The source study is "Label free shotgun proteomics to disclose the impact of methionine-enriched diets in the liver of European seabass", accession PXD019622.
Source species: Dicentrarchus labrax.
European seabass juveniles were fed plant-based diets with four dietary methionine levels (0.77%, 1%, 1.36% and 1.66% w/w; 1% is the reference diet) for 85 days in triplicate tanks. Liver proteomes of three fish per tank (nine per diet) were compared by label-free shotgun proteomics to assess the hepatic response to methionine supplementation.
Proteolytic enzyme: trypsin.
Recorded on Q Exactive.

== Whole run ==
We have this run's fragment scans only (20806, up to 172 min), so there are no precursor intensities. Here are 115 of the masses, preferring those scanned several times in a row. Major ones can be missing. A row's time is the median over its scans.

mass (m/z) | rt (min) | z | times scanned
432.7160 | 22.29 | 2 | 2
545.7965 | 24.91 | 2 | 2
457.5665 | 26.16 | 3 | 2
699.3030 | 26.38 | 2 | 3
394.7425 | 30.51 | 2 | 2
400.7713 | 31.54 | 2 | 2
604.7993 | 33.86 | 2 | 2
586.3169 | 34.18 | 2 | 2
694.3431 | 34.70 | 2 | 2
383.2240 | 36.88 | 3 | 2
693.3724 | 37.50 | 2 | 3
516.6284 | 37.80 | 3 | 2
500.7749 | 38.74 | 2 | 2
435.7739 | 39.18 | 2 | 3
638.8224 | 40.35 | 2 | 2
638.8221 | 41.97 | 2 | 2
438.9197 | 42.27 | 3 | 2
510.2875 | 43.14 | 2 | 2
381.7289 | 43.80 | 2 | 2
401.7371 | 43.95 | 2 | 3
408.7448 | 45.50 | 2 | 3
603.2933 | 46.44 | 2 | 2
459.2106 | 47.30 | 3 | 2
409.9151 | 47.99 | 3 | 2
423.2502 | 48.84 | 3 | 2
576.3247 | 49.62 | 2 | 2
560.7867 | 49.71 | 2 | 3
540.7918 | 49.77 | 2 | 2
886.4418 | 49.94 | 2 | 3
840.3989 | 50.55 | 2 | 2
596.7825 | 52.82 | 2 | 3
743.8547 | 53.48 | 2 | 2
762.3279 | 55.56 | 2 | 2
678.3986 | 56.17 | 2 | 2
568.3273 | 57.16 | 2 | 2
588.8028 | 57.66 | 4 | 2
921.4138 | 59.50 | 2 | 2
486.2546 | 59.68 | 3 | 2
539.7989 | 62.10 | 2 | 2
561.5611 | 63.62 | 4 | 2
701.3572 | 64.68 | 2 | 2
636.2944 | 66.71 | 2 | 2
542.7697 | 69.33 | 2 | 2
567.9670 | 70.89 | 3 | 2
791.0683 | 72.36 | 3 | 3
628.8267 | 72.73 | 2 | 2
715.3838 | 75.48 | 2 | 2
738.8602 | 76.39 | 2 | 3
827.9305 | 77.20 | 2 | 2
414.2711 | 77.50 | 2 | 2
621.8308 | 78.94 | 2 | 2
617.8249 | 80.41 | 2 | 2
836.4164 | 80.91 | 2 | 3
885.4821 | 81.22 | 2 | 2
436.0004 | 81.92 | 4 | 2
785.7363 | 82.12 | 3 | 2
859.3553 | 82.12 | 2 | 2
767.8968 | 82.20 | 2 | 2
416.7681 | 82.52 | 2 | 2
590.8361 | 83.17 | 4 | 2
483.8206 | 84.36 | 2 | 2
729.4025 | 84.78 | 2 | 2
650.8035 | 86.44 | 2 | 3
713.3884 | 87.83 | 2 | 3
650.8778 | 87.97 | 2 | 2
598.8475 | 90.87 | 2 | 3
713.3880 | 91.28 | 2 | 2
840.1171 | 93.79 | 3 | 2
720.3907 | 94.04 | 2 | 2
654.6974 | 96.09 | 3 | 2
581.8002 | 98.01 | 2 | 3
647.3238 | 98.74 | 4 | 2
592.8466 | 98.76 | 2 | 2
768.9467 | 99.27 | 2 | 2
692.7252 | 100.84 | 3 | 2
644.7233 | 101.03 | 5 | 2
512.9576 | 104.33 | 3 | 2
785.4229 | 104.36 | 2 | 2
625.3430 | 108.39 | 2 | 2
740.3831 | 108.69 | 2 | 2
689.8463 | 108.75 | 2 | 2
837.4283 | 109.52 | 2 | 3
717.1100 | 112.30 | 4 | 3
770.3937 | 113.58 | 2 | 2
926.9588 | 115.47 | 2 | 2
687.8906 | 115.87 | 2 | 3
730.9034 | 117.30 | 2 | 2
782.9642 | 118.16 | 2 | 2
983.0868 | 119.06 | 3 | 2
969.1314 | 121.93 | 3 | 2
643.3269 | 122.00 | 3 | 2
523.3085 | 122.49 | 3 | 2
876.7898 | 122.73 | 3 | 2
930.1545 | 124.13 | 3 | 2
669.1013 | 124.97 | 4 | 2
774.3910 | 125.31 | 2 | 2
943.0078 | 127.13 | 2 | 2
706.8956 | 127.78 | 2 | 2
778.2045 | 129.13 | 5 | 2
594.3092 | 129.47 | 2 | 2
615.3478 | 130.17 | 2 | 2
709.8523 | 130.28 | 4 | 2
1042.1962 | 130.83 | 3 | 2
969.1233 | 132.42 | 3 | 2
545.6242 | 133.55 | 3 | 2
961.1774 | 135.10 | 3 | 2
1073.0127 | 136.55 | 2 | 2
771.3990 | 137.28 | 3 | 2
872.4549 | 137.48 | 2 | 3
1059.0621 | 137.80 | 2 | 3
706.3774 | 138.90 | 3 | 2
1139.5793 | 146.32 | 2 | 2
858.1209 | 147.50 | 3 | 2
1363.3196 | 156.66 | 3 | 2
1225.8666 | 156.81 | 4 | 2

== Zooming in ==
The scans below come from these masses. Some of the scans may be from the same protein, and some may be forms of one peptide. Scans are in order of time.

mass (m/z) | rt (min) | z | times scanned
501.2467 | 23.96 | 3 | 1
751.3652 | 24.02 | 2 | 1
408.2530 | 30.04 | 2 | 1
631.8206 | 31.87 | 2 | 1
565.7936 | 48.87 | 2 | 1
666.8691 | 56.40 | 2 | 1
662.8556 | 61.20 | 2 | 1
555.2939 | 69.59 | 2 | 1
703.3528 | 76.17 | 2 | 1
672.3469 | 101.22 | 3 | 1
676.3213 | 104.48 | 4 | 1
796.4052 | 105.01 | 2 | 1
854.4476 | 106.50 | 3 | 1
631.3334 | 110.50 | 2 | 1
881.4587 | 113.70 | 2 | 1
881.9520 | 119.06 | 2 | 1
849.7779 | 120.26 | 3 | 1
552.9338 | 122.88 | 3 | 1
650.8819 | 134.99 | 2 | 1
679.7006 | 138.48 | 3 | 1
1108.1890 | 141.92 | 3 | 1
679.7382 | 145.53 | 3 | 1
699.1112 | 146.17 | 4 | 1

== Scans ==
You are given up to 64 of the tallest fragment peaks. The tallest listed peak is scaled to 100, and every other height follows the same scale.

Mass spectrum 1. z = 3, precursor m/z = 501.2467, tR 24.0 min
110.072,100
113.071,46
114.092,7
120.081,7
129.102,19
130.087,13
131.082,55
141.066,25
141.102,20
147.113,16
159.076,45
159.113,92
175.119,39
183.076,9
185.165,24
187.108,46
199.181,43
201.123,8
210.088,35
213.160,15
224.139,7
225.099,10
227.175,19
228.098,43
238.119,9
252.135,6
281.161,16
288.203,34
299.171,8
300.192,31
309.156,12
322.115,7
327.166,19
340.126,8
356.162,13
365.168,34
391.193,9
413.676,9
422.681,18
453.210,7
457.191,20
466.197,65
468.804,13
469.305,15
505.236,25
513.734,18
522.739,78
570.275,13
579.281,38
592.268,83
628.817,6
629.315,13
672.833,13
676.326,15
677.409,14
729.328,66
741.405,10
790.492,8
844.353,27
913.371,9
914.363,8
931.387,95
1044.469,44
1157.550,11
Fragment matches: 175.12 = y1 +R, 391.19 = y3 +SE, 505.24 = y4 +N, 592.27 = y5 +S, 729.33 = y6 +H, 365.17 = y6++, 844.35 = y7 +D, 422.68 = y7++, 931.39 = y8 +S, 466.20 = y8++, 1044.47 = y9 +L, 522.74 = y9++, 1157.55 = y10 +I, 579.28 = y10++, 628.82 = y11++ +V, 159.08 = b2 +GT, 356.16 = y6-H2O++, 413.68 = y7-H2O++, 913.37 = y8-H2O, 914.36 = y8-NH3, 457.19 = y8-H2O++, 513.73 = y9-H2O++, 570.28 = y10-H2O++, 141.07 = b2-H2O, 228.10 = b3-H2O, 327.17 = b4-H2O, 131.08 = a2, 159.11 = int. SV-CO, 185.17 = int. VI-CO, 187.11 = int. SV, 199.18 = int. IL-CO, 201.12 = int. LS, 213.16 = int. VI, 225.10 = int. HS, 227.18 = int. IL, 300.19 = int. SVI, 322.12 = int. SDH-H2O, 340.13 = int. SDH, 453.21 = int. LSDH, 110.07 = H immonium
Assignment: GTSVILSDHSNSER, 0.99

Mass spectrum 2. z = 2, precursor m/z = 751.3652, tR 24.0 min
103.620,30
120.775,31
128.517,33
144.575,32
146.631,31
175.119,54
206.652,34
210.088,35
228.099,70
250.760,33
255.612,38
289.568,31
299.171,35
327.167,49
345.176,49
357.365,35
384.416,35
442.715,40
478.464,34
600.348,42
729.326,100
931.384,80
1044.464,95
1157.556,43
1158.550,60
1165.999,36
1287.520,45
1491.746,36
The same neutral mass as scan 1, in a different charge state and at about the same time. Shared peaks include scan 1's y1, y6, y8, y9 and y10.
Fragment matches: 175.12 = y1 +R, 729.33 = y6, 931.38 = y8 +SD, 1044.46 = y9 +L, 1157.56 = y10 +I, 345.18 = b4, 228.10 = b3-H2O, 327.17 = b4-H2O, 1158.55 = y10 isotope
Assignment: GTSVILSDHSNSER, 0.90

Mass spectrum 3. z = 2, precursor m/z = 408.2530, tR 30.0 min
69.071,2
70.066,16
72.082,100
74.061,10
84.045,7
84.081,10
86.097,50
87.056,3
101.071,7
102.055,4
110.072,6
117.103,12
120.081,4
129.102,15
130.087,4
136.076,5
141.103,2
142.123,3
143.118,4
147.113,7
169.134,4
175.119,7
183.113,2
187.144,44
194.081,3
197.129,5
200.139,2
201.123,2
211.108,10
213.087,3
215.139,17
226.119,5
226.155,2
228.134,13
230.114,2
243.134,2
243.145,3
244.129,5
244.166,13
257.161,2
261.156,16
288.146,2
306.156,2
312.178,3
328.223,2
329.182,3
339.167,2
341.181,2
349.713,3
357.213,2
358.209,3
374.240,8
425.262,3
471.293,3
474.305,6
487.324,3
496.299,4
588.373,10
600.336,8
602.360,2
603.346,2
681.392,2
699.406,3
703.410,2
Fragment matches: 147.11 = y1 +K, 261.16 = y2 +N, 374.24 = y3 +L, 487.32 = y4 +L, 244.17 = y4++, 588.37 = y5 +T, 228.13 = b2 +VQ, 329.18 = b3 +T, 129.10 = y1-H2O, 130.09 = y1-NH3, 243.15 = y2-H2O, 244.13 = y2-NH3, 357.21 = y3-NH3, 699.41 = y6-NH3, 349.71 = y6-H2O++, 211.11 = b2-NH3, 200.14 = a2, 187.14 = int. TL-CO, 197.13 = int. TL-H2O, 215.14 = int. TL, 230.11 = int. QT, 328.22 = int. TLL, 72.08 = V immonium, 74.06 = T immonium, 84.05 = Q-NH3 immonium, 84.08 = K-NH3 immonium, 86.10 = L/I immonium, 87.06 = N immonium, 101.07 = Q immonium
Assignment: VQTLLNK, 0.99

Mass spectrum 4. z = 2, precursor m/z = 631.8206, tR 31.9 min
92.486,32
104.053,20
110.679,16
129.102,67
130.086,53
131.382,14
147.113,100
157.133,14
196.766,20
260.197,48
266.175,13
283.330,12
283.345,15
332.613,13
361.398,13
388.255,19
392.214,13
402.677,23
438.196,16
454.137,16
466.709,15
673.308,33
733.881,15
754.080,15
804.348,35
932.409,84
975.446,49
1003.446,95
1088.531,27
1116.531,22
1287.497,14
Fragment matches: 147.11 = y1 +K, 260.20 = y2 +L, 388.26 = y4 +GA, 673.31 = b5, 804.35 = b6 +M, 402.68 = b6++, 438.20 = b7++ +A, 932.41 = b8 +G, 466.71 = b8++, 1003.45 = b9 +A, 1116.53 = b10 +L, 129.10 = y1-H2O, 130.09 = y1-NH3, 975.45 = y9-H2O, 1088.53 = y10-H2O, 104.05 = M immonium
Assignment: RLC[Carbamidomethyl]ENMAGALK, 0.99

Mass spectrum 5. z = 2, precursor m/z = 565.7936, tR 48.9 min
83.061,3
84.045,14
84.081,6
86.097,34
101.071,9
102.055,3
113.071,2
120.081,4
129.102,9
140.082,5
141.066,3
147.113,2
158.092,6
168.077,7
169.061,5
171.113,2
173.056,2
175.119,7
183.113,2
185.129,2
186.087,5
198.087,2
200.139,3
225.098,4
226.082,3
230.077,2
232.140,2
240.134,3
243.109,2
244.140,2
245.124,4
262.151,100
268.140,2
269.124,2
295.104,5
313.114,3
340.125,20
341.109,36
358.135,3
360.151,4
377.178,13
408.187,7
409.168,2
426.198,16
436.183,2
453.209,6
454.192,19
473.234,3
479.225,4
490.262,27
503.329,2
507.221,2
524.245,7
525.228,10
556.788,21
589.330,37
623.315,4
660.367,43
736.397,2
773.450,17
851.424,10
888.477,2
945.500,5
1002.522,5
Fragment matches: 175.12 = y1 +R, 262.15 = y2 +S, 377.18 = y3 +D, 490.26 = y4 +I, 589.33 = y5 +V, 660.37 = y6 +A, 773.45 = y7 +L, 888.48 = y8 +D, 945.50 = y9 +G, 1002.52 = y10 +G, 186.09 = b2 +QG, 243.11 = b3 +G, 358.14 = b4 +D, 244.14 = y2-H2O, 245.12 = y2-NH3, 360.15 = y3-NH3, 473.23 = y4-NH3, 168.08 = b2-H2O, 169.06 = b2-NH3, 225.10 = b3-H2O, 226.08 = b3-NH3, 340.13 = b4-H2O, 341.11 = b4-NH3, 453.21 = b5-H2O, 454.19 = b5-NH3, 524.25 = b6-H2O, 525.23 = b6-NH3, 623.32 = b7-H2O, 736.40 = b8-H2O, 851.42 = b9-H2O, 101.07 = a1, 158.09 = a2, 556.79 = parent-H2O++, 171.11 = int. AV, 173.06 = int. GD, 185.13 = int. LA, 230.08 = int. GGD, 84.05 = Q-NH3 immonium, 86.10 = L/I immonium
Assignment: QGGDLAVIDSR, 0.99

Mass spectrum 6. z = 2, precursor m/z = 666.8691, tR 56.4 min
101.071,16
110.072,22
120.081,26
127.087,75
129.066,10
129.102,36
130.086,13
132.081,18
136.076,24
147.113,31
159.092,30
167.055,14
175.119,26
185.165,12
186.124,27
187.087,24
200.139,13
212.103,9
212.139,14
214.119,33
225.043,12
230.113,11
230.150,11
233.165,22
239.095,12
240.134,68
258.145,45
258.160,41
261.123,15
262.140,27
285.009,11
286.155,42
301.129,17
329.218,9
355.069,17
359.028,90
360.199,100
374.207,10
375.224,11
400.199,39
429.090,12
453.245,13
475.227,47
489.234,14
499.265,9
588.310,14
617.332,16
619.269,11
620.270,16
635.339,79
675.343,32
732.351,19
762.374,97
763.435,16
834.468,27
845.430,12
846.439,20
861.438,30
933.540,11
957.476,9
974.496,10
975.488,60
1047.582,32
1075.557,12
Fragment matches: 147.11 = y1 +K, 262.14 = y2 +D, 375.22 = y3 +I, 635.34 = y5 +PY, 763.44 = y6 +K, 834.47 = y7 +A, 933.54 = y8 +V, 1047.58 = y9 +N, 617.33 = y10++ +W, 286.16 = b2 +VW, 400.20 = b3 +N, 499.27 = b4 +V, 129.10 = y1-H2O, 130.09 = y1-NH3, 258.16 = a2, 374.21 = int. PYI, 489.23 = int. PYID, 136.08 = Y immonium, 159.09 = W immonium
Assignment: VWNVAKPYIDK, 0.99
Likely interfering peptide: GATQQILDEAER/2 at m/z 665.83, with 129.07 = b2, 175.12 = y1, 230.11 = b3, 619.27 = y5, 732.35 = y6, 845.43 = y7

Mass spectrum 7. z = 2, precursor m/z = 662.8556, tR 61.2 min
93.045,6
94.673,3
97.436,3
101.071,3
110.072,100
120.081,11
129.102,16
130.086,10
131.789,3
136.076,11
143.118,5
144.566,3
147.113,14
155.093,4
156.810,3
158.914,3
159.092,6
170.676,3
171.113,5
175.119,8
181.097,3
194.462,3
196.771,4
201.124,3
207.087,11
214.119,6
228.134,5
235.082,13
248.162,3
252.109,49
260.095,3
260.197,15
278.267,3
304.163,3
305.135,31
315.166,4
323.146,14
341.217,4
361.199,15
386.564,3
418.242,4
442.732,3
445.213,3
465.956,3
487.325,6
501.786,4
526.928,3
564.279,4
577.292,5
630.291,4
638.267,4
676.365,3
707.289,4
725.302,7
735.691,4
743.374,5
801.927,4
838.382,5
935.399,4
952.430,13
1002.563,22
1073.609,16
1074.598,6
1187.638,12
Fragment matches: 147.11 = y1 +K, 260.20 = y2 +L, 487.33 = y4 +NI, 1002.56 = y9, 501.79 = y9++, 1073.61 = y10 +A, 1187.64 = y11 +N, 252.11 = b2 +HN, 323.15 = b3 +A, 638.27 = b6 +PSM, 725.30 = b7 +S, 838.38 = b8 +L, 952.43 = b9 +N, 129.10 = y1-H2O, 130.09 = y1-NH3, 235.08 = b2-NH3, 305.14 = b3-H2O, 707.29 = b7-H2O, 935.40 = b9-NH3, 201.12 = int. SL, 228.13 = int. LN, 315.17 = int. SLN, 341.22 = int. LNI, 630.29 = int. PSMSLN, 110.07 = H immonium
Assignment: HNAPSMSLNILK, 0.99

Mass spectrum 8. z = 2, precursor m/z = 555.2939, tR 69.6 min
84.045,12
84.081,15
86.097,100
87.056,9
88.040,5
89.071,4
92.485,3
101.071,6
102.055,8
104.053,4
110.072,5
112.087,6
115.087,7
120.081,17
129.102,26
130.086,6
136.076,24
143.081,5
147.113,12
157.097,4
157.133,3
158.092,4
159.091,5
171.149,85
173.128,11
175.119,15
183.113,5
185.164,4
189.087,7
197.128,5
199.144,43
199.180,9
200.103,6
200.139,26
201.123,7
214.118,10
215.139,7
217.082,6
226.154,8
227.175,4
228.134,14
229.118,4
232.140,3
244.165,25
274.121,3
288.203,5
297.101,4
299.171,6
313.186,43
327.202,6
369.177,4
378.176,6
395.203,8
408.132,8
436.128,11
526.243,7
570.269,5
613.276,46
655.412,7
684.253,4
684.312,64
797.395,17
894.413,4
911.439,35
Fragment matches: 175.12 = y1 +R, 232.14 = y2 +G, 395.20 = y3 +Y, 526.24 = y4 +M, 613.28 = y5 +S, 684.31 = y6 +A, 797.40 = y7 +L, 911.44 = y8 +N, 199.14 = b2 +VV, 313.19 = b3 +N, 158.09 = y1-NH3, 378.18 = y3-NH3, 894.41 = y8-NH3, 171.15 = a2, 200.14 = int. NL-CO, 214.12 = int. VN, 228.13 = int. NL, 299.17 = int. NLA, 327.20 = int. VNL, 86.10 = L/I immonium, 87.06 = N immonium, 104.05 = M immonium, 112.09 = R-NH3 immonium, 136.08 = Y immonium
Assignment: VVNLASMYGR, 0.99

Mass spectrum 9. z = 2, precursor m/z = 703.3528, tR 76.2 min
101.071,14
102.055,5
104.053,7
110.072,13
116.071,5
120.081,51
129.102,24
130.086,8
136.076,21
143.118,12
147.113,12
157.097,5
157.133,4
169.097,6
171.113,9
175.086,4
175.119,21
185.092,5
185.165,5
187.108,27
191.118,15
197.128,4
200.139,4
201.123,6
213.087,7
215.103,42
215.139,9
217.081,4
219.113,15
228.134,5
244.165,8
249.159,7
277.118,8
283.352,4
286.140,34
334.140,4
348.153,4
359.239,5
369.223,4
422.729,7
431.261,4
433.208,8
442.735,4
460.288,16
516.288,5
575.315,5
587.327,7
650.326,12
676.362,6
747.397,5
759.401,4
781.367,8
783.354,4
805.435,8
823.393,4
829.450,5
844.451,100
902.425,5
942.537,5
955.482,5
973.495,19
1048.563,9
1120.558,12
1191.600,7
Fragment matches: 175.12 = y1 +R, 359.24 = y3 +AI, 460.29 = y4 +T, 575.32 = y5 +D, 676.36 = y6 +T, 747.40 = y7 +A, 844.45 = y8 +P, 422.73 = y8++, 973.50 = y9 +E, 1120.56 = y10 +F, 1191.60 = y11 +A, 215.10 = b2 +DV, 286.14 = b3 +A, 433.21 = b4 +F, 955.48 = y9-H2O, 187.11 = a2, 143.12 = int. VA-CO, 169.10 = int. PA, 171.11 = int. VA, 191.12 = int. AF-CO, 217.08 = int. TD, 219.11 = int. AF, 277.12 = int. FE, 348.15 = int. AFE, 102.06 = E immonium, 120.08 = F immonium
Assignment: DVAFEPATDTAIR, 0.99

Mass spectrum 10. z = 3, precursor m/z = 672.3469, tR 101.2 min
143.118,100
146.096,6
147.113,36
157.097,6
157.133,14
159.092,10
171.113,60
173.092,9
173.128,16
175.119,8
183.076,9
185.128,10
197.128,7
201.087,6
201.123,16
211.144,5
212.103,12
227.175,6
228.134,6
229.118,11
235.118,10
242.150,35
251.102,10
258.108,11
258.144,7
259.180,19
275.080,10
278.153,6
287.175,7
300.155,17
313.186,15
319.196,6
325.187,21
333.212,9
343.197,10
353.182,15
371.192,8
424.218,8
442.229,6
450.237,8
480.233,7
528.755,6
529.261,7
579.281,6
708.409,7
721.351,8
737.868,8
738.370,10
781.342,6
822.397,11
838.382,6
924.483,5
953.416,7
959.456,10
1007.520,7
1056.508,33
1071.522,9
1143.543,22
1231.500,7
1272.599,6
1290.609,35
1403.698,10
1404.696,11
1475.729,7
Fragment matches: 147.11 = y1 +K, 333.21 = y3 +SV, 721.35 = y6 +SWD, 822.40 = y7 +T, 959.46 = y8 +H, 480.23 = y8++, 1056.51 = y9 +P, 528.76 = y9++, 1143.54 = y10 +S, 1290.61 = y11 +F, 1403.70 = y12 +I, 737.87 = y13++ +A, 171.11 = b2 +AV, 300.16 = b3 +E, 371.19 = b4 +A, 1272.60 = y11-H2O, 353.18 = b4-H2O, 143.12 = a2, 343.20 = a4, 157.13 = int. IA-CO, 173.09 = int. EA-CO, 183.08 = int. EA-H2O, 185.13 = int. IA, 201.09 = int. EA, 201.12 = int. VE-CO, 229.12 = int. VE, 235.12 = int. PH, 242.15 = int. AGI, 258.11 = int. EAG, 313.19 = int. AGIA, 159.09 = W immonium, 529.26 = y9++ isotope, 738.37 = y13++ isotope, 1404.70 = y12 isotope
Assignment: AVEAGIAIFSPHTSWDSVK, 0.99

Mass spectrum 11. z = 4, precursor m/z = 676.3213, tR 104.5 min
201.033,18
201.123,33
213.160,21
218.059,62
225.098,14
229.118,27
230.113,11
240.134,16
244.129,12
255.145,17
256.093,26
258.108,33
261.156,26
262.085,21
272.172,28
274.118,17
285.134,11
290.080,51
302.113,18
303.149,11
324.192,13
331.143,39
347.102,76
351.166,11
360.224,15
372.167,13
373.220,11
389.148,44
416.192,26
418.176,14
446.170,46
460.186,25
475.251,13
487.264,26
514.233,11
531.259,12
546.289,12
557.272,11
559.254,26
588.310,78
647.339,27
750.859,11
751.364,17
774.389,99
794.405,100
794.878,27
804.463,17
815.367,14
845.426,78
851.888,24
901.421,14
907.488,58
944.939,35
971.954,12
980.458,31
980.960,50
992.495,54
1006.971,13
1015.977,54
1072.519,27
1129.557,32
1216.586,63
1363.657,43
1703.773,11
Fragment matches: 272.17 = y2 +PR, 373.22 = y3 +T, 487.26 = y4 +N, 588.31 = y5 +T, 774.39 = y6 +W, 845.43 = y7 +A, 992.50 = y8 +F, 1129.56 = y9 +H, 1216.59 = y10 +S, 1363.66 = y11 +F, 750.86 = y12++ +H, 851.89 = y14++ +DS, 901.42 = y15++ +V, 944.94 = y16++ +S, 980.46 = y17++ +A, 1015.98 = y18++ +A, 1072.52 = y19++ +I, 331.14 = b3 +IGC[Carbamidomethyl], 460.19 = b4 +E, 559.25 = b5 +V, 255.15 = y2-NH3, 971.95 = y17-NH3++, 1006.97 = y18-H2O++, 303.15 = a3, 531.26 = a5, 201.12 = int. EV-CO, 213.16 = int. VI, 218.06 = int. GC[Carbamidomethyl], 225.10 = int. SH, 229.12 = int. EV, 230.11 = int. AAS, 262.09 = int. C[Carbamidomethyl]E-CO, 285.13 = int. HF, 290.08 = int. C[Carbamidomethyl]E, 347.10 = int. GC[Carbamidomethyl]E, 372.17 = int. SHF, 389.15 = int. C[Carbamidomethyl]EV, 446.17 = int. GC[Carbamidomethyl]EV, 751.36 = y12++ isotope, 980.96 = y17++ isotope
Assignment: IGC[Carbamidomethyl]EVIAASVDSHFSHFAWTNTPR, 0.90
Likely interfering peptide: AADWLFTADVNK/2 at m/z 675.84, with 258.11 = b3, 261.16 = y2, 360.22 = y3, 475.25 = y4, 546.29 = y5, 557.27 = b5, 647.34 = y6, 794.41 = y7, 907.49 = y8

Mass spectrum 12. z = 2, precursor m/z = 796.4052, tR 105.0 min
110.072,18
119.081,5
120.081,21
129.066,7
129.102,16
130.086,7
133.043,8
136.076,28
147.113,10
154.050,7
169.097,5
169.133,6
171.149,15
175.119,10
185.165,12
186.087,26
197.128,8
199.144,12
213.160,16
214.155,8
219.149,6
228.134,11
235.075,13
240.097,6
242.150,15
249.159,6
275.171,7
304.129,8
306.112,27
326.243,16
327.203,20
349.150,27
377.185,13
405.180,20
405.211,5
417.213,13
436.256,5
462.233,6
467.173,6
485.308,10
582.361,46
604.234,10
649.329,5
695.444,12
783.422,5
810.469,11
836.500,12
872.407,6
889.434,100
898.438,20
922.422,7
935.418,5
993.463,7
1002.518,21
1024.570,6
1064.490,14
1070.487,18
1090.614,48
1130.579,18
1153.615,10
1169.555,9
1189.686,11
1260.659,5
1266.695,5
Fragment matches: 175.12 = y1 +R, 889.43 = y7, 1002.52 = y8 +I, 1130.58 = y9 +Q, 186.09 = b2 +AN, 349.15 = b3 +Y, 462.23 = b4 +L, 872.41 = y7-NH3, 405.21 = int. YLQ, 120.08 = F immonium, 133.04 = C(cam) immonium, 136.08 = Y immonium
Assignment: ANYLQIPVNC[Carbamidomethyl]PFR, 0.99

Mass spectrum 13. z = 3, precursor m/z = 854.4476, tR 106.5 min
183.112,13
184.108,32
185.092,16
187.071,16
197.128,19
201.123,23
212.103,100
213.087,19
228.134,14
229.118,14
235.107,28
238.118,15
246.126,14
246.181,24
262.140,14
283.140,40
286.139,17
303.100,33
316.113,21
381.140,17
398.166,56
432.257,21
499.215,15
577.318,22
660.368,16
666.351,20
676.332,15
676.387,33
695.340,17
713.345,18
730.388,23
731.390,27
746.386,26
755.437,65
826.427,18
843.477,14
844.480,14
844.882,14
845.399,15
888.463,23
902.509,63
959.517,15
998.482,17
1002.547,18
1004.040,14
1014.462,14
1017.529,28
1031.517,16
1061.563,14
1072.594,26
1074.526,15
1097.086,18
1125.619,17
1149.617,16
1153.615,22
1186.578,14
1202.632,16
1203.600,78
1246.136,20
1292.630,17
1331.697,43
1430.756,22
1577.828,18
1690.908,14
Fragment matches: 246.18 = y2 +VK, 755.44 = y7, 902.51 = y8 +F, 1017.53 = y9 +D, 1203.60 = y11 +GE, 1331.70 = y12 +K, 666.35 = y12++, 1430.76 = y13 +V, 1577.83 = y14 +F, 1690.91 = y15 +L, 1153.62 = y21++, 1186.58 = y11-NH3, 238.12 = b3-H2O, 228.13 = a3, 283.14 = int. PNA, 398.17 = int. PNAD, 432.26 = int. FVKG, 499.22 = int. PNADT
Assignment: ASPNADTTILFVKGEDFPANNIVK, 0.90

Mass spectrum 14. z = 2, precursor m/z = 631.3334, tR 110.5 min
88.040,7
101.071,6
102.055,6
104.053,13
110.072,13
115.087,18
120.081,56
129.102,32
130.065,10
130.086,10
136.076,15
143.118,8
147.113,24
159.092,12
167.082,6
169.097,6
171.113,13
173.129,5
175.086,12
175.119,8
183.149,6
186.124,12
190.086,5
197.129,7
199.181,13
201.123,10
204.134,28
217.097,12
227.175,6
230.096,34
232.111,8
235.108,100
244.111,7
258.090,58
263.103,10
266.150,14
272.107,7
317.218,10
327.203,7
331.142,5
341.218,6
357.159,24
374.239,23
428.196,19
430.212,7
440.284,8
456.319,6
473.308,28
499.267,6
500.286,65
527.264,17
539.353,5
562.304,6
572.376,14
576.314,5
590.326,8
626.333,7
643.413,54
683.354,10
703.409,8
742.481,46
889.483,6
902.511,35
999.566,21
Fragment matches: 147.11 = y1 +K, 204.13 = y2 +G, 317.22 = y3 +L, 374.24 = y4 +G, 473.31 = y5 +V, 572.38 = y6 +V, 643.41 = y7 +A, 742.48 = y8 +V, 902.51 = y9 +C[Carbamidomethyl], 999.57 = y10 +P, 500.29 = y10++, 263.10 = b2 +DF, 129.10 = y1-H2O, 130.09 = y1-NH3, 186.12 = y2-H2O, 88.04 = a1, 235.11 = a2, 143.12 = int. VA-CO, 171.11 = int. VA, 230.10 = int. PC[Carbamidomethyl]-CO, 258.09 = int. PC[Carbamidomethyl], 327.20 = int. AVVG, 331.14 = int. C[Carbamidomethyl]VA, 357.16 = int. PC[Carbamidomethyl]V, 428.20 = int. PC[Carbamidomethyl]VA, 430.21 = int. C[Carbamidomethyl]VAV, 527.26 = int. PC[Carbamidomethyl]VAV, 626.33 = int. PC[Carbamidomethyl]VAVV, 120.08 = F immonium
Assignment: DFPC[Carbamidomethyl]VAVVGLGK, 0.99

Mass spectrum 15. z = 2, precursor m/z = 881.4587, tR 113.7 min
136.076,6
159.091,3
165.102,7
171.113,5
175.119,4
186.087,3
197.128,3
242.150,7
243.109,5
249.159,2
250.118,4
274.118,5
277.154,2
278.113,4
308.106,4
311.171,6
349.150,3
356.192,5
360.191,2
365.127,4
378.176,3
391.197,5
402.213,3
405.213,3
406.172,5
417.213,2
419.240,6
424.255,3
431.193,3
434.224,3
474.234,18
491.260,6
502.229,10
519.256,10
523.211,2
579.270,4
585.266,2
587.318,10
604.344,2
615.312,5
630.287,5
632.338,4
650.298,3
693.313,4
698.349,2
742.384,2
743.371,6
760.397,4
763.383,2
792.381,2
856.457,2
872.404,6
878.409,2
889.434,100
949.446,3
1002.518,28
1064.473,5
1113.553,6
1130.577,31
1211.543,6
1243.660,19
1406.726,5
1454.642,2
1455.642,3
Relative to scan 12, the neutral mass is about 170.11 Da heavier. Recurring here: scan 12's y1, y7, y8 and y9. Shifted by that mass: that scan's b2 to 356.19 (b4 here), b3 to 519.26 (b5 here), b4 to 632.34 (b6 here).
Fragment matches: 175.12 = y1 +R, 419.24 = y3 +PF, 579.27 = y4 +C[Carbamidomethyl], 693.31 = y5 +N, 792.38 = y6 +V, 889.43 = y7 +P, 1002.52 = y8 +I, 1130.58 = y9 +Q, 1243.66 = y10 +L, 1406.73 = y11 +Y, 171.11 = b2 +LG, 242.15 = b3 +A, 356.19 = b4 +N, 519.26 = b5 +Y, 632.34 = b6 +L, 760.40 = b7 +Q, 402.21 = y3-NH3, 872.40 = y7-NH3, 1113.55 = y9-NH3, 502.23 = b5-NH3, 615.31 = b6-NH3, 742.38 = b7-H2O, 743.37 = b7-NH3, 856.46 = b8-NH3, 491.26 = a5, 604.34 = a6, 186.09 = int. AN, 197.13 = int. PV, 243.11 = int. GAN, 249.16 = int. YL-CO, 250.12 = int. NY-CO, 277.15 = int. YL, 278.11 = int. NY, 311.17 = int. PVN, 349.15 = int. ANY, 391.20 = int. NYL, 405.21 = int. YLQ, 406.17 = int. GANY, 424.26 = int. IPVN, 136.08 = Y immonium
Assignment: LGANYLQIPVNC[Carbamidomethyl]PFR, 0.99

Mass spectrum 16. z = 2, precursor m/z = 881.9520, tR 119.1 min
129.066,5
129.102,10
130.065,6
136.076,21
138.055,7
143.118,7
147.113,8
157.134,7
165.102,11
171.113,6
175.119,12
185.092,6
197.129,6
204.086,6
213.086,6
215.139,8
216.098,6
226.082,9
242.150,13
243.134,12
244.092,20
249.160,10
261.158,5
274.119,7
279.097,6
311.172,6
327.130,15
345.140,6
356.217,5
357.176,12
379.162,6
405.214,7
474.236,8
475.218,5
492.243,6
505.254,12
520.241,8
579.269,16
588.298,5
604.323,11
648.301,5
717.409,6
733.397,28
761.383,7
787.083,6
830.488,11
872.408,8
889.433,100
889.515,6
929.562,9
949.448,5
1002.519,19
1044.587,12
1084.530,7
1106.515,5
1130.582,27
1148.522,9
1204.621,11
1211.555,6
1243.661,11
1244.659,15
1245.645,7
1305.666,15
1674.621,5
Relative to scan 15, the neutral mass is about 0.99 Da heavier. The peaks in common include scan 15's b2, b3, y1, y4, y7, y8, y9 and y10. Moved by the same mass: scan 15's b4 to 357.18, b5 to 520.24, b7 to 761.38.
Fragment matches: 175.12 = y1 +R, 579.27 = y4 +C[Carbamidomethyl]PF, 889.43 = y7 +PVN, 1002.52 = y8 +I, 1130.58 = y9 +Q, 1243.66 = y10 +L, 171.11 = b2 +LG, 242.15 = b3 +A, 357.18 = b4 +N[Deamidated], 520.24 = b5 +Y, 761.38 = b7 +LQ, 872.41 = y7-NH3, 143.12 = a2, 492.24 = a5, 244.09 = int. GAN[Deamidated], 311.17 = int. PVN, 405.21 = int. YLQ, 136.08 = Y immonium, 1244.66 = y10 isotope
Assignment: LGAN[Deamidated]YLQIPVNC[Carbamidomethyl]PFR, 0.98

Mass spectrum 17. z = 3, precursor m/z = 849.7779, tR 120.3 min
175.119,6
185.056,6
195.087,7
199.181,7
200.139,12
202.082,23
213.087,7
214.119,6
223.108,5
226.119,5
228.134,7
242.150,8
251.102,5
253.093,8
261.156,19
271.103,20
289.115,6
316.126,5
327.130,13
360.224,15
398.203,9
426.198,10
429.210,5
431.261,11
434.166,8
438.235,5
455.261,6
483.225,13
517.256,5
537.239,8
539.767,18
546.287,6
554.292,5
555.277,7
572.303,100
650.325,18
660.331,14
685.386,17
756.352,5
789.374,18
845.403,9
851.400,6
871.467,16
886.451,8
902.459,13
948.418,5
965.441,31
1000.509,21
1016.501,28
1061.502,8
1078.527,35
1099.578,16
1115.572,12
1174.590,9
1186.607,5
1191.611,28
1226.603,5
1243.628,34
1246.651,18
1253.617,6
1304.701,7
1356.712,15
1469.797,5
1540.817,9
Fragment matches: 261.16 = y2 +NK, 360.22 = y3 +V, 431.26 = y4 +A, 546.29 = y5 +D, 660.33 = y6 +N, 789.37 = y7 +E, 902.46 = y8 +I, 1016.50 = y9 +N, 1115.57 = y10 +V, 1186.61 = y11 +A, 1243.63 = y12 +G, 1356.71 = y13 +I, 1469.80 = y14 +L, 195.09 = b2 +GH, 537.24 = b5 +LDN, 650.33 = b6 +I, 851.40 = b8 +SN, 965.44 = b9 +N, 483.23 = b9++, 1078.53 = b10 +L, 539.77 = b10++, 1191.61 = b11 +L, 1304.70 = b12 +I, 1226.60 = y12-NH3, 948.42 = b9-NH3, 1061.50 = b10-NH3, 1174.59 = b11-NH3, 871.47 = b17-NH3++, 200.14 = int. NI-CO, 202.08 = int. SN, 214.12 = int. VN, 228.13 = int. NI, 242.15 = int. IGA, 316.13 = int. SNN, 429.21 = int. NISN, 455.26 = int. NNLL
Assignment: GHLDNISNNLLIGAVNIENDAVNK, 0.99

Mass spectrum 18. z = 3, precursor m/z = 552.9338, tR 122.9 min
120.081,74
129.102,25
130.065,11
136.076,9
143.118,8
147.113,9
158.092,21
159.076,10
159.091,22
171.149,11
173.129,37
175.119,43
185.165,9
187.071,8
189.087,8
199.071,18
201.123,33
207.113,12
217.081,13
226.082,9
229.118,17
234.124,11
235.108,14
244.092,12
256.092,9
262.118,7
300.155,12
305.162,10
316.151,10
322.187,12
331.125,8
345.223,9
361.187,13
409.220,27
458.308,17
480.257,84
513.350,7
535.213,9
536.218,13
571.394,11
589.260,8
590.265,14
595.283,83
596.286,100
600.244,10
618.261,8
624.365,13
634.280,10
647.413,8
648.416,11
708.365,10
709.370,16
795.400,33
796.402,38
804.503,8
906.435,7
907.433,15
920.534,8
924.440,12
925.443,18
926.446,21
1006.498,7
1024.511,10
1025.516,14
Fragment matches: 175.12 = y1 +R, 322.19 = y2 +F, 409.22 = y3 +S, 480.26 = y4 +A, 595.28 = y5 +D, 708.37 = y6 +L, 795.40 = y7 +S, 924.44 = y8 +E, 535.21 = b5, 634.28 = b6 +V, 158.09 = y1-NH3, 305.16 = y2-NH3, 906.44 = y8-H2O, 256.09 = b3-H2O, 300.16 = int. LDA, 316.15 = int. VES, 331.13 = int. SEN, 361.19 = int. NFV, 120.08 = F immonium
Assignment: GSENFVVESLDASFR, 0.99

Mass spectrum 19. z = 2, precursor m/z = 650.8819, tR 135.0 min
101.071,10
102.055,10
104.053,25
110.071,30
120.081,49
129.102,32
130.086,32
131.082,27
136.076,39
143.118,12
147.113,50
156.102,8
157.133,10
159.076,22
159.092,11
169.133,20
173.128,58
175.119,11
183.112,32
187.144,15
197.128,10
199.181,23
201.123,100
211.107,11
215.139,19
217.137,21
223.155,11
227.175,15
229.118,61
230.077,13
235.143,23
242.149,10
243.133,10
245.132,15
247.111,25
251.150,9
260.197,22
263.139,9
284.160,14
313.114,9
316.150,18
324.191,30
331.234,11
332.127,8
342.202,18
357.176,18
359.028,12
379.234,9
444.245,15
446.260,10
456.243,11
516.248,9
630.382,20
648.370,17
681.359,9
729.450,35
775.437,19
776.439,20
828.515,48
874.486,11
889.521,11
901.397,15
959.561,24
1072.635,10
Fragment matches: 147.11 = y1 +K, 260.20 = y2 +L, 630.38 = y5 +EQI, 729.45 = y6 +V, 828.52 = y7 +V, 959.56 = y8 +M, 1072.64 = y9 +L, 229.12 = b2 +EV, 342.20 = b3 +L, 129.10 = y1-H2O, 130.09 = y1-NH3, 211.11 = b2-H2O, 324.19 = b3-H2O, 102.06 = a1, 201.12 = a2, 357.18 = int. VEQ, 456.24 = int. VVEQ, 101.07 = Q immonium, 104.05 = M immonium
Assignment: EVLMVVEQILK, 0.99

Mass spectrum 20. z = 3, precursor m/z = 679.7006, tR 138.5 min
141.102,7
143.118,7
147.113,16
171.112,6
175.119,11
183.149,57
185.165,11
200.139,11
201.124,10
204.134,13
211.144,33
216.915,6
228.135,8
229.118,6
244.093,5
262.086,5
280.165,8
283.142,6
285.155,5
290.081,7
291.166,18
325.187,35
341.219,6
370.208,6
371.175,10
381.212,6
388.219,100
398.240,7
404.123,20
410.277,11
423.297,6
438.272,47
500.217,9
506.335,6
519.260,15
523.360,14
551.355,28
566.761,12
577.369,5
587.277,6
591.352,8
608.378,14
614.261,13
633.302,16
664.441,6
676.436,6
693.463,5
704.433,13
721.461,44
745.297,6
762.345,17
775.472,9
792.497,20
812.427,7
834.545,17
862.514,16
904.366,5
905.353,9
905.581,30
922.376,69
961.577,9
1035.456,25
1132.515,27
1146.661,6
Fragment matches: 147.11 = y1 +K, 204.13 = y2 +G, 291.17 = y3 +S, 388.22 = y4 +P, 519.26 = y5 +M, 633.30 = y6 +N, 762.35 = y7 +E, 922.38 = y8 +C[Carbamidomethyl], 1035.46 = y9 +L, 1132.52 = y10 +P, 566.76 = y10++, 211.14 = b2 +LP, 438.27 = b4 +IN, 551.36 = b5 +I, 664.44 = b6 +I, 721.46 = b7 +G, 834.55 = b8 +L, 905.58 = b9 +A, 370.21 = y4-H2O, 904.37 = y8-H2O, 905.35 = y8-NH3, 704.43 = b7-NH3, 183.15 = a2, 410.28 = a4, 523.36 = a5, 693.46 = a7, 143.12 = int. IG-CO, 171.11 = int. IG, 200.14 = int. IN-CO, 228.14 = int. IN, 244.09 = int. EN, 262.09 = int. C[Carbamidomethyl]E-CO, 290.08 = int. C[Carbamidomethyl]E, 325.19 = int. PIN, 341.22 = int. INI, 371.18 = int. PLC[Carbamidomethyl], 398.24 = int. NIIG, 404.12 = int. C[Carbamidomethyl]EN, 500.22 = int. PLC[Carbamidomethyl]E, 608.38 = int. PINIIG, 614.26 = int. PLC[Carbamidomethyl]EN, 745.30 = int. PLC[Carbamidomethyl]ENM
Assignment: LPINIIGLAPLC[Carbamidomethyl]ENMPSGK, 0.98

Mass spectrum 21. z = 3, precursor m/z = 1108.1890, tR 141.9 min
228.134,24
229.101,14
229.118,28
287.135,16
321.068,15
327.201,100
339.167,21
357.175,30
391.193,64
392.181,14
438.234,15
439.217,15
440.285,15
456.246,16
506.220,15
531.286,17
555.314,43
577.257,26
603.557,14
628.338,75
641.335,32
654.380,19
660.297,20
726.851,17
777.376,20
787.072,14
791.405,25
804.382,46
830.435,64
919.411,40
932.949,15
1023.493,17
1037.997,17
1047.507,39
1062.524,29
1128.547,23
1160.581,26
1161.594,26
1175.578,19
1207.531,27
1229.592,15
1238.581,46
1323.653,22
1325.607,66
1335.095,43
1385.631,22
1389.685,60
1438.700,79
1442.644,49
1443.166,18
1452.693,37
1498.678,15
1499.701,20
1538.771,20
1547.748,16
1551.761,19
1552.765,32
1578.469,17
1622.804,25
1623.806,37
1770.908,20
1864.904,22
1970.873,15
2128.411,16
Fragment matches: 391.19 = y3 +SER, 506.22 = y4 +D, 577.26 = y5 +A, 804.38 = y7 +NL, 919.41 = y8 +D, 1047.51 = y9 +K, 1160.58 = y10 +I, 1323.65 = y11 +Y, 1452.69 = y12 +E, 726.85 = y12++, 1551.76 = y13 +V, 1622.80 = y14 +A, 1864.90 = y16 +NQ, 932.95 = y16++, 1335.10 = y22++, 1498.68 = y25++ +LDV, 327.20 = b3 +VVQ, 440.29 = b4 +L, 555.31 = b5 +D, 654.38 = b6 +V, 287.14 = y2-NH3, 1038.00 = y18-NH3++, 357.18 = int. QLD, 392.18 = int. VEY, 456.25 = int. VQLD, 1552.77 = y13 isotope, 1623.81 = y14 isotope
Assignment: VVQLDVC[Carbamidomethyl]C[Carbamidomethyl]EQQVNQAVEYIKDNLADSER, 0.99

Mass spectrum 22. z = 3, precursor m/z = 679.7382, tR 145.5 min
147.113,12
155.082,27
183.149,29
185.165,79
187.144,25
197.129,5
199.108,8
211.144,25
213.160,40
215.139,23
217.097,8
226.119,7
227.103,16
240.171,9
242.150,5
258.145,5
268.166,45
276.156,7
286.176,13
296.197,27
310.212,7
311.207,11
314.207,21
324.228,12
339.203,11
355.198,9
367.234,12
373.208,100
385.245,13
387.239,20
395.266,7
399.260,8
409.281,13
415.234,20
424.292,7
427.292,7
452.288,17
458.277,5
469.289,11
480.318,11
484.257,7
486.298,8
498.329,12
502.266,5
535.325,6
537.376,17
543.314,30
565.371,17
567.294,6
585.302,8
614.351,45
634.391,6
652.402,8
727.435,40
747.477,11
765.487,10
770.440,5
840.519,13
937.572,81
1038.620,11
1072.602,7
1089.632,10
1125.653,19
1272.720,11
Fragment matches: 147.11 = y1 +K, 276.16 = y2 +E, 373.21 = y3 +P, 543.31 = y5 +GL, 614.35 = y6 +A, 727.44 = y7 +L, 840.52 = y8 +L, 937.57 = y9 +P, 469.29 = y9++, 1038.62 = y10 +T, 1125.65 = y11 +S, 1272.72 = y12 +F, 770.44 = y15++ +PGL, 213.16 = b2 +VI, 314.21 = b3 +T, 427.29 = b4 +I, 498.33 = b5 +A, 652.40 = b7 +PG, 765.49 = b8 +L, 258.15 = y2-H2O, 355.20 = y3-H2O, 296.20 = b3-H2O, 409.28 = b4-H2O, 480.32 = b5-H2O, 634.39 = b7-H2O, 747.48 = b8-H2O, 185.17 = a2, 155.08 = int. PG, 183.15 = int. PL-CO, 187.14 = int. IT-CO, 197.13 = int. IT-H2O, 199.11 = int. TP, 211.14 = int. PL, 215.14 = int. IT, 226.12 = int. APG, 227.10 = int. PE, 242.15 = int. LAG, 268.17 = int. PGL, 286.18 = int. TIA, 324.23 = int. PLL, 339.20 = int. IAPG, 395.27 = int. PLLA, 399.26 = int. ITIA, 415.23 = int. PGLF, 452.29 = int. PLLAG, 502.27 = int. PGLFS, 565.37 = int. PLLAGL
Assignment: VITIAPGLFSTPLLAGLPEK, 0.99

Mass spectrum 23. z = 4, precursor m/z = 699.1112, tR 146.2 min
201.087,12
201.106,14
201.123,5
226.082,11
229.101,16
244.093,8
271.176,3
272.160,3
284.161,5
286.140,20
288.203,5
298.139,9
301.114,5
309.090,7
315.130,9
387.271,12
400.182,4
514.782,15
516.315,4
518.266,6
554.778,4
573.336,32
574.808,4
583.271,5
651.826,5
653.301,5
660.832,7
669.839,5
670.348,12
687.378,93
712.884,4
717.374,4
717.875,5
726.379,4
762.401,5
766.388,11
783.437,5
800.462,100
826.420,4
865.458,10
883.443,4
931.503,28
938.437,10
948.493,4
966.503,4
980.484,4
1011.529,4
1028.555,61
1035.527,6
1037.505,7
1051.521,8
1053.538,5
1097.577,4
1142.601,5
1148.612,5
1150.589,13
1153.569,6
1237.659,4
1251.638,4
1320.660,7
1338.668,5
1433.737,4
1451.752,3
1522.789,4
Fragment matches: 288.20 = y2 +IR, 387.27 = y3 +V, 516.32 = y4 +E, 573.34 = y5 +G, 687.38 = y6 +N, 800.46 = y7 +I, 931.50 = y8 +M, 1028.56 = y9 +P, 514.78 = y9++, 1142.60 = y10 +N, 286.14 = b3 +LGD, 583.27 = b6 +PAE, 938.44 = b9 +FAH, 1051.52 = b10 +L, 1150.59 = b11 +V, 1251.64 = b12 +T, 1338.67 = b13 +S, 669.84 = b13++, 1451.75 = b14 +L, 726.38 = b14++, 1522.79 = b15 +A, 826.42 = b16++ +E, 883.44 = b17++ +N, 271.18 = y2-NH3, 670.35 = y6-NH3, 783.44 = y7-NH3, 1011.53 = y9-NH3, 1097.58 = y20-NH3++, 1320.66 = b13-H2O, 660.83 = b13-H2O++, 1433.74 = b14-H2O, 717.37 = b14-H2O++, 201.09 = int. AE, 201.11 = int. PM-CO, 201.12 = int. VT, 226.08 = int. EN-H2O, 229.10 = int. PM, 244.09 = int. EN, 272.16 = int. SLA, 298.14 = int. PAE, 301.11 = int. NGE, 315.13 = int. AEN, 400.18 = int. NGEV, 653.30 = int. PAEFAH, 717.88 = b14-H2O++ isotope
Assignment: LGDPAEFAHLVTSLAENPMINGEVIR, 0.99

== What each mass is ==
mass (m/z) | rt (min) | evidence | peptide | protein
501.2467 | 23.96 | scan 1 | GTSVILSDHSNSER | nif3l1
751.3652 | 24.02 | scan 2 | GTSVILSDHSNSER | nif3l1
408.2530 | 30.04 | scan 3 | VQTLLNK | cat
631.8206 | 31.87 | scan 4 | RLC[Carbamidomethyl]ENMAGALK | cat
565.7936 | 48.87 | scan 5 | QGGDLAVIDSR | C-type lectin domain-containing protein (A0A8C4ELJ4)
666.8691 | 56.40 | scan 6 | VWNVAKPYIDK | hal
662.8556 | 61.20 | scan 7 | HNAPSMSLNILK | nif3l1
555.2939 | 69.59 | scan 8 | VVNLASMYGR | BDH1
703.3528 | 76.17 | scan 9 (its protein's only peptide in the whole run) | DVAFEPATDTAIR | Growth hormone inducible transmembrane protein (A0A8C4I9C6) (rests on one peptide)
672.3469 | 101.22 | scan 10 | AVEAGIAIFSPHTSWDSVK | nif3l1
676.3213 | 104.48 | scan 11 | IGC[Carbamidomethyl]EVIAASVDSHFSHFAWTNTPR | thioredoxin-dependent peroxiredoxin (A0A8J9S2M9)
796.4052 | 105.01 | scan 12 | ANYLQIPVNC[Carbamidomethyl]PFR | cat
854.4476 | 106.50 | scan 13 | ASPNADTTILFVKGEDFPANNIVK | Translocon-associated protein subunit alpha (A0A8P4KQ96)
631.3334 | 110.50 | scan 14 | DFPC[Carbamidomethyl]VAVVGLGK | lap3
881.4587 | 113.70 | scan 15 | LGANYLQIPVNC[Carbamidomethyl]PFR | cat
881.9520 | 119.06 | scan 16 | LGAN[Deamidated]YLQIPVNC[Carbamidomethyl]PFR | cat
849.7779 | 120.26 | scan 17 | GHLDNISNNLLIGAVNIENDAVNK | Aconitate hydratase, mitochondrial (A0A8C4EGM9)
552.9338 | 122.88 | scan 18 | GSENFVVESLDASFR | Translocon-associated protein subunit alpha (A0A8P4KQ96)
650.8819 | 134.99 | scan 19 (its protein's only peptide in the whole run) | EVLMVVEQILK | Prosaposin (A0A8C4E0U3) (rests on one peptide)
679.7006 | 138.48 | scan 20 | LPINIIGLAPLC[Carbamidomethyl]ENMPSGK | lap3
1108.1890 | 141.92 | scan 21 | VVQLDVC[Carbamidomethyl]C[Carbamidomethyl]EQQVNQAVEYIKDNLADSER | BDH1
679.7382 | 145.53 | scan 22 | VITIAPGLFSTPLLAGLPEK | 3-hydroxyacyl-CoA dehydrogenase type-2 (A0A8P4GI44)
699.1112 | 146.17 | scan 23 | LGDPAEFAHLVTSLAENPMINGEVIR | 3-hydroxyacyl-CoA dehydrogenase type-2 (A0A8P4GI44)

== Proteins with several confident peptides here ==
- Scans 1, 2, 7 and 10: 3 peptides of NIF3-like protein 1 (nif3l1, A0A8C4DXX1). These scans cover residues 175-193, 284-295 and 387-400 of its 433 residues.
- Scans 3, 4, 12, 15 and 16: 4 peptides of Catalase (cat, A0A8C4IF59). These scans cover residues 366-380, 458-468 and 493-499 of its 527 residues.
- Scans 8 and 21: 2 peptides of 'D-beta-hydroxybutyrate dehydrogenase, mitochondrial ' (BDH1, E6ZIX0). These scans cover residues 128-155 and 209-218 of its 361 residues.
- Scans 13 and 18: 2 peptides of Translocon-associated protein subunit alpha (A0A8P4KQ96). These scans cover residues 81-104 and 113-127 of its 288 residues.
- Scans 14 and 20: 2 peptides of Cytosol aminopeptidase (lap3, A0A8P4GE50). These scans cover residues 91-102 and 323-341 of its 518 residues.
- Scans 22 and 23: 2 peptides of 3-hydroxyacyl-CoA dehydrogenase type-2 (A0A8P4GI44). These scans cover residues 211-230 and 245-270 of its 279 residues.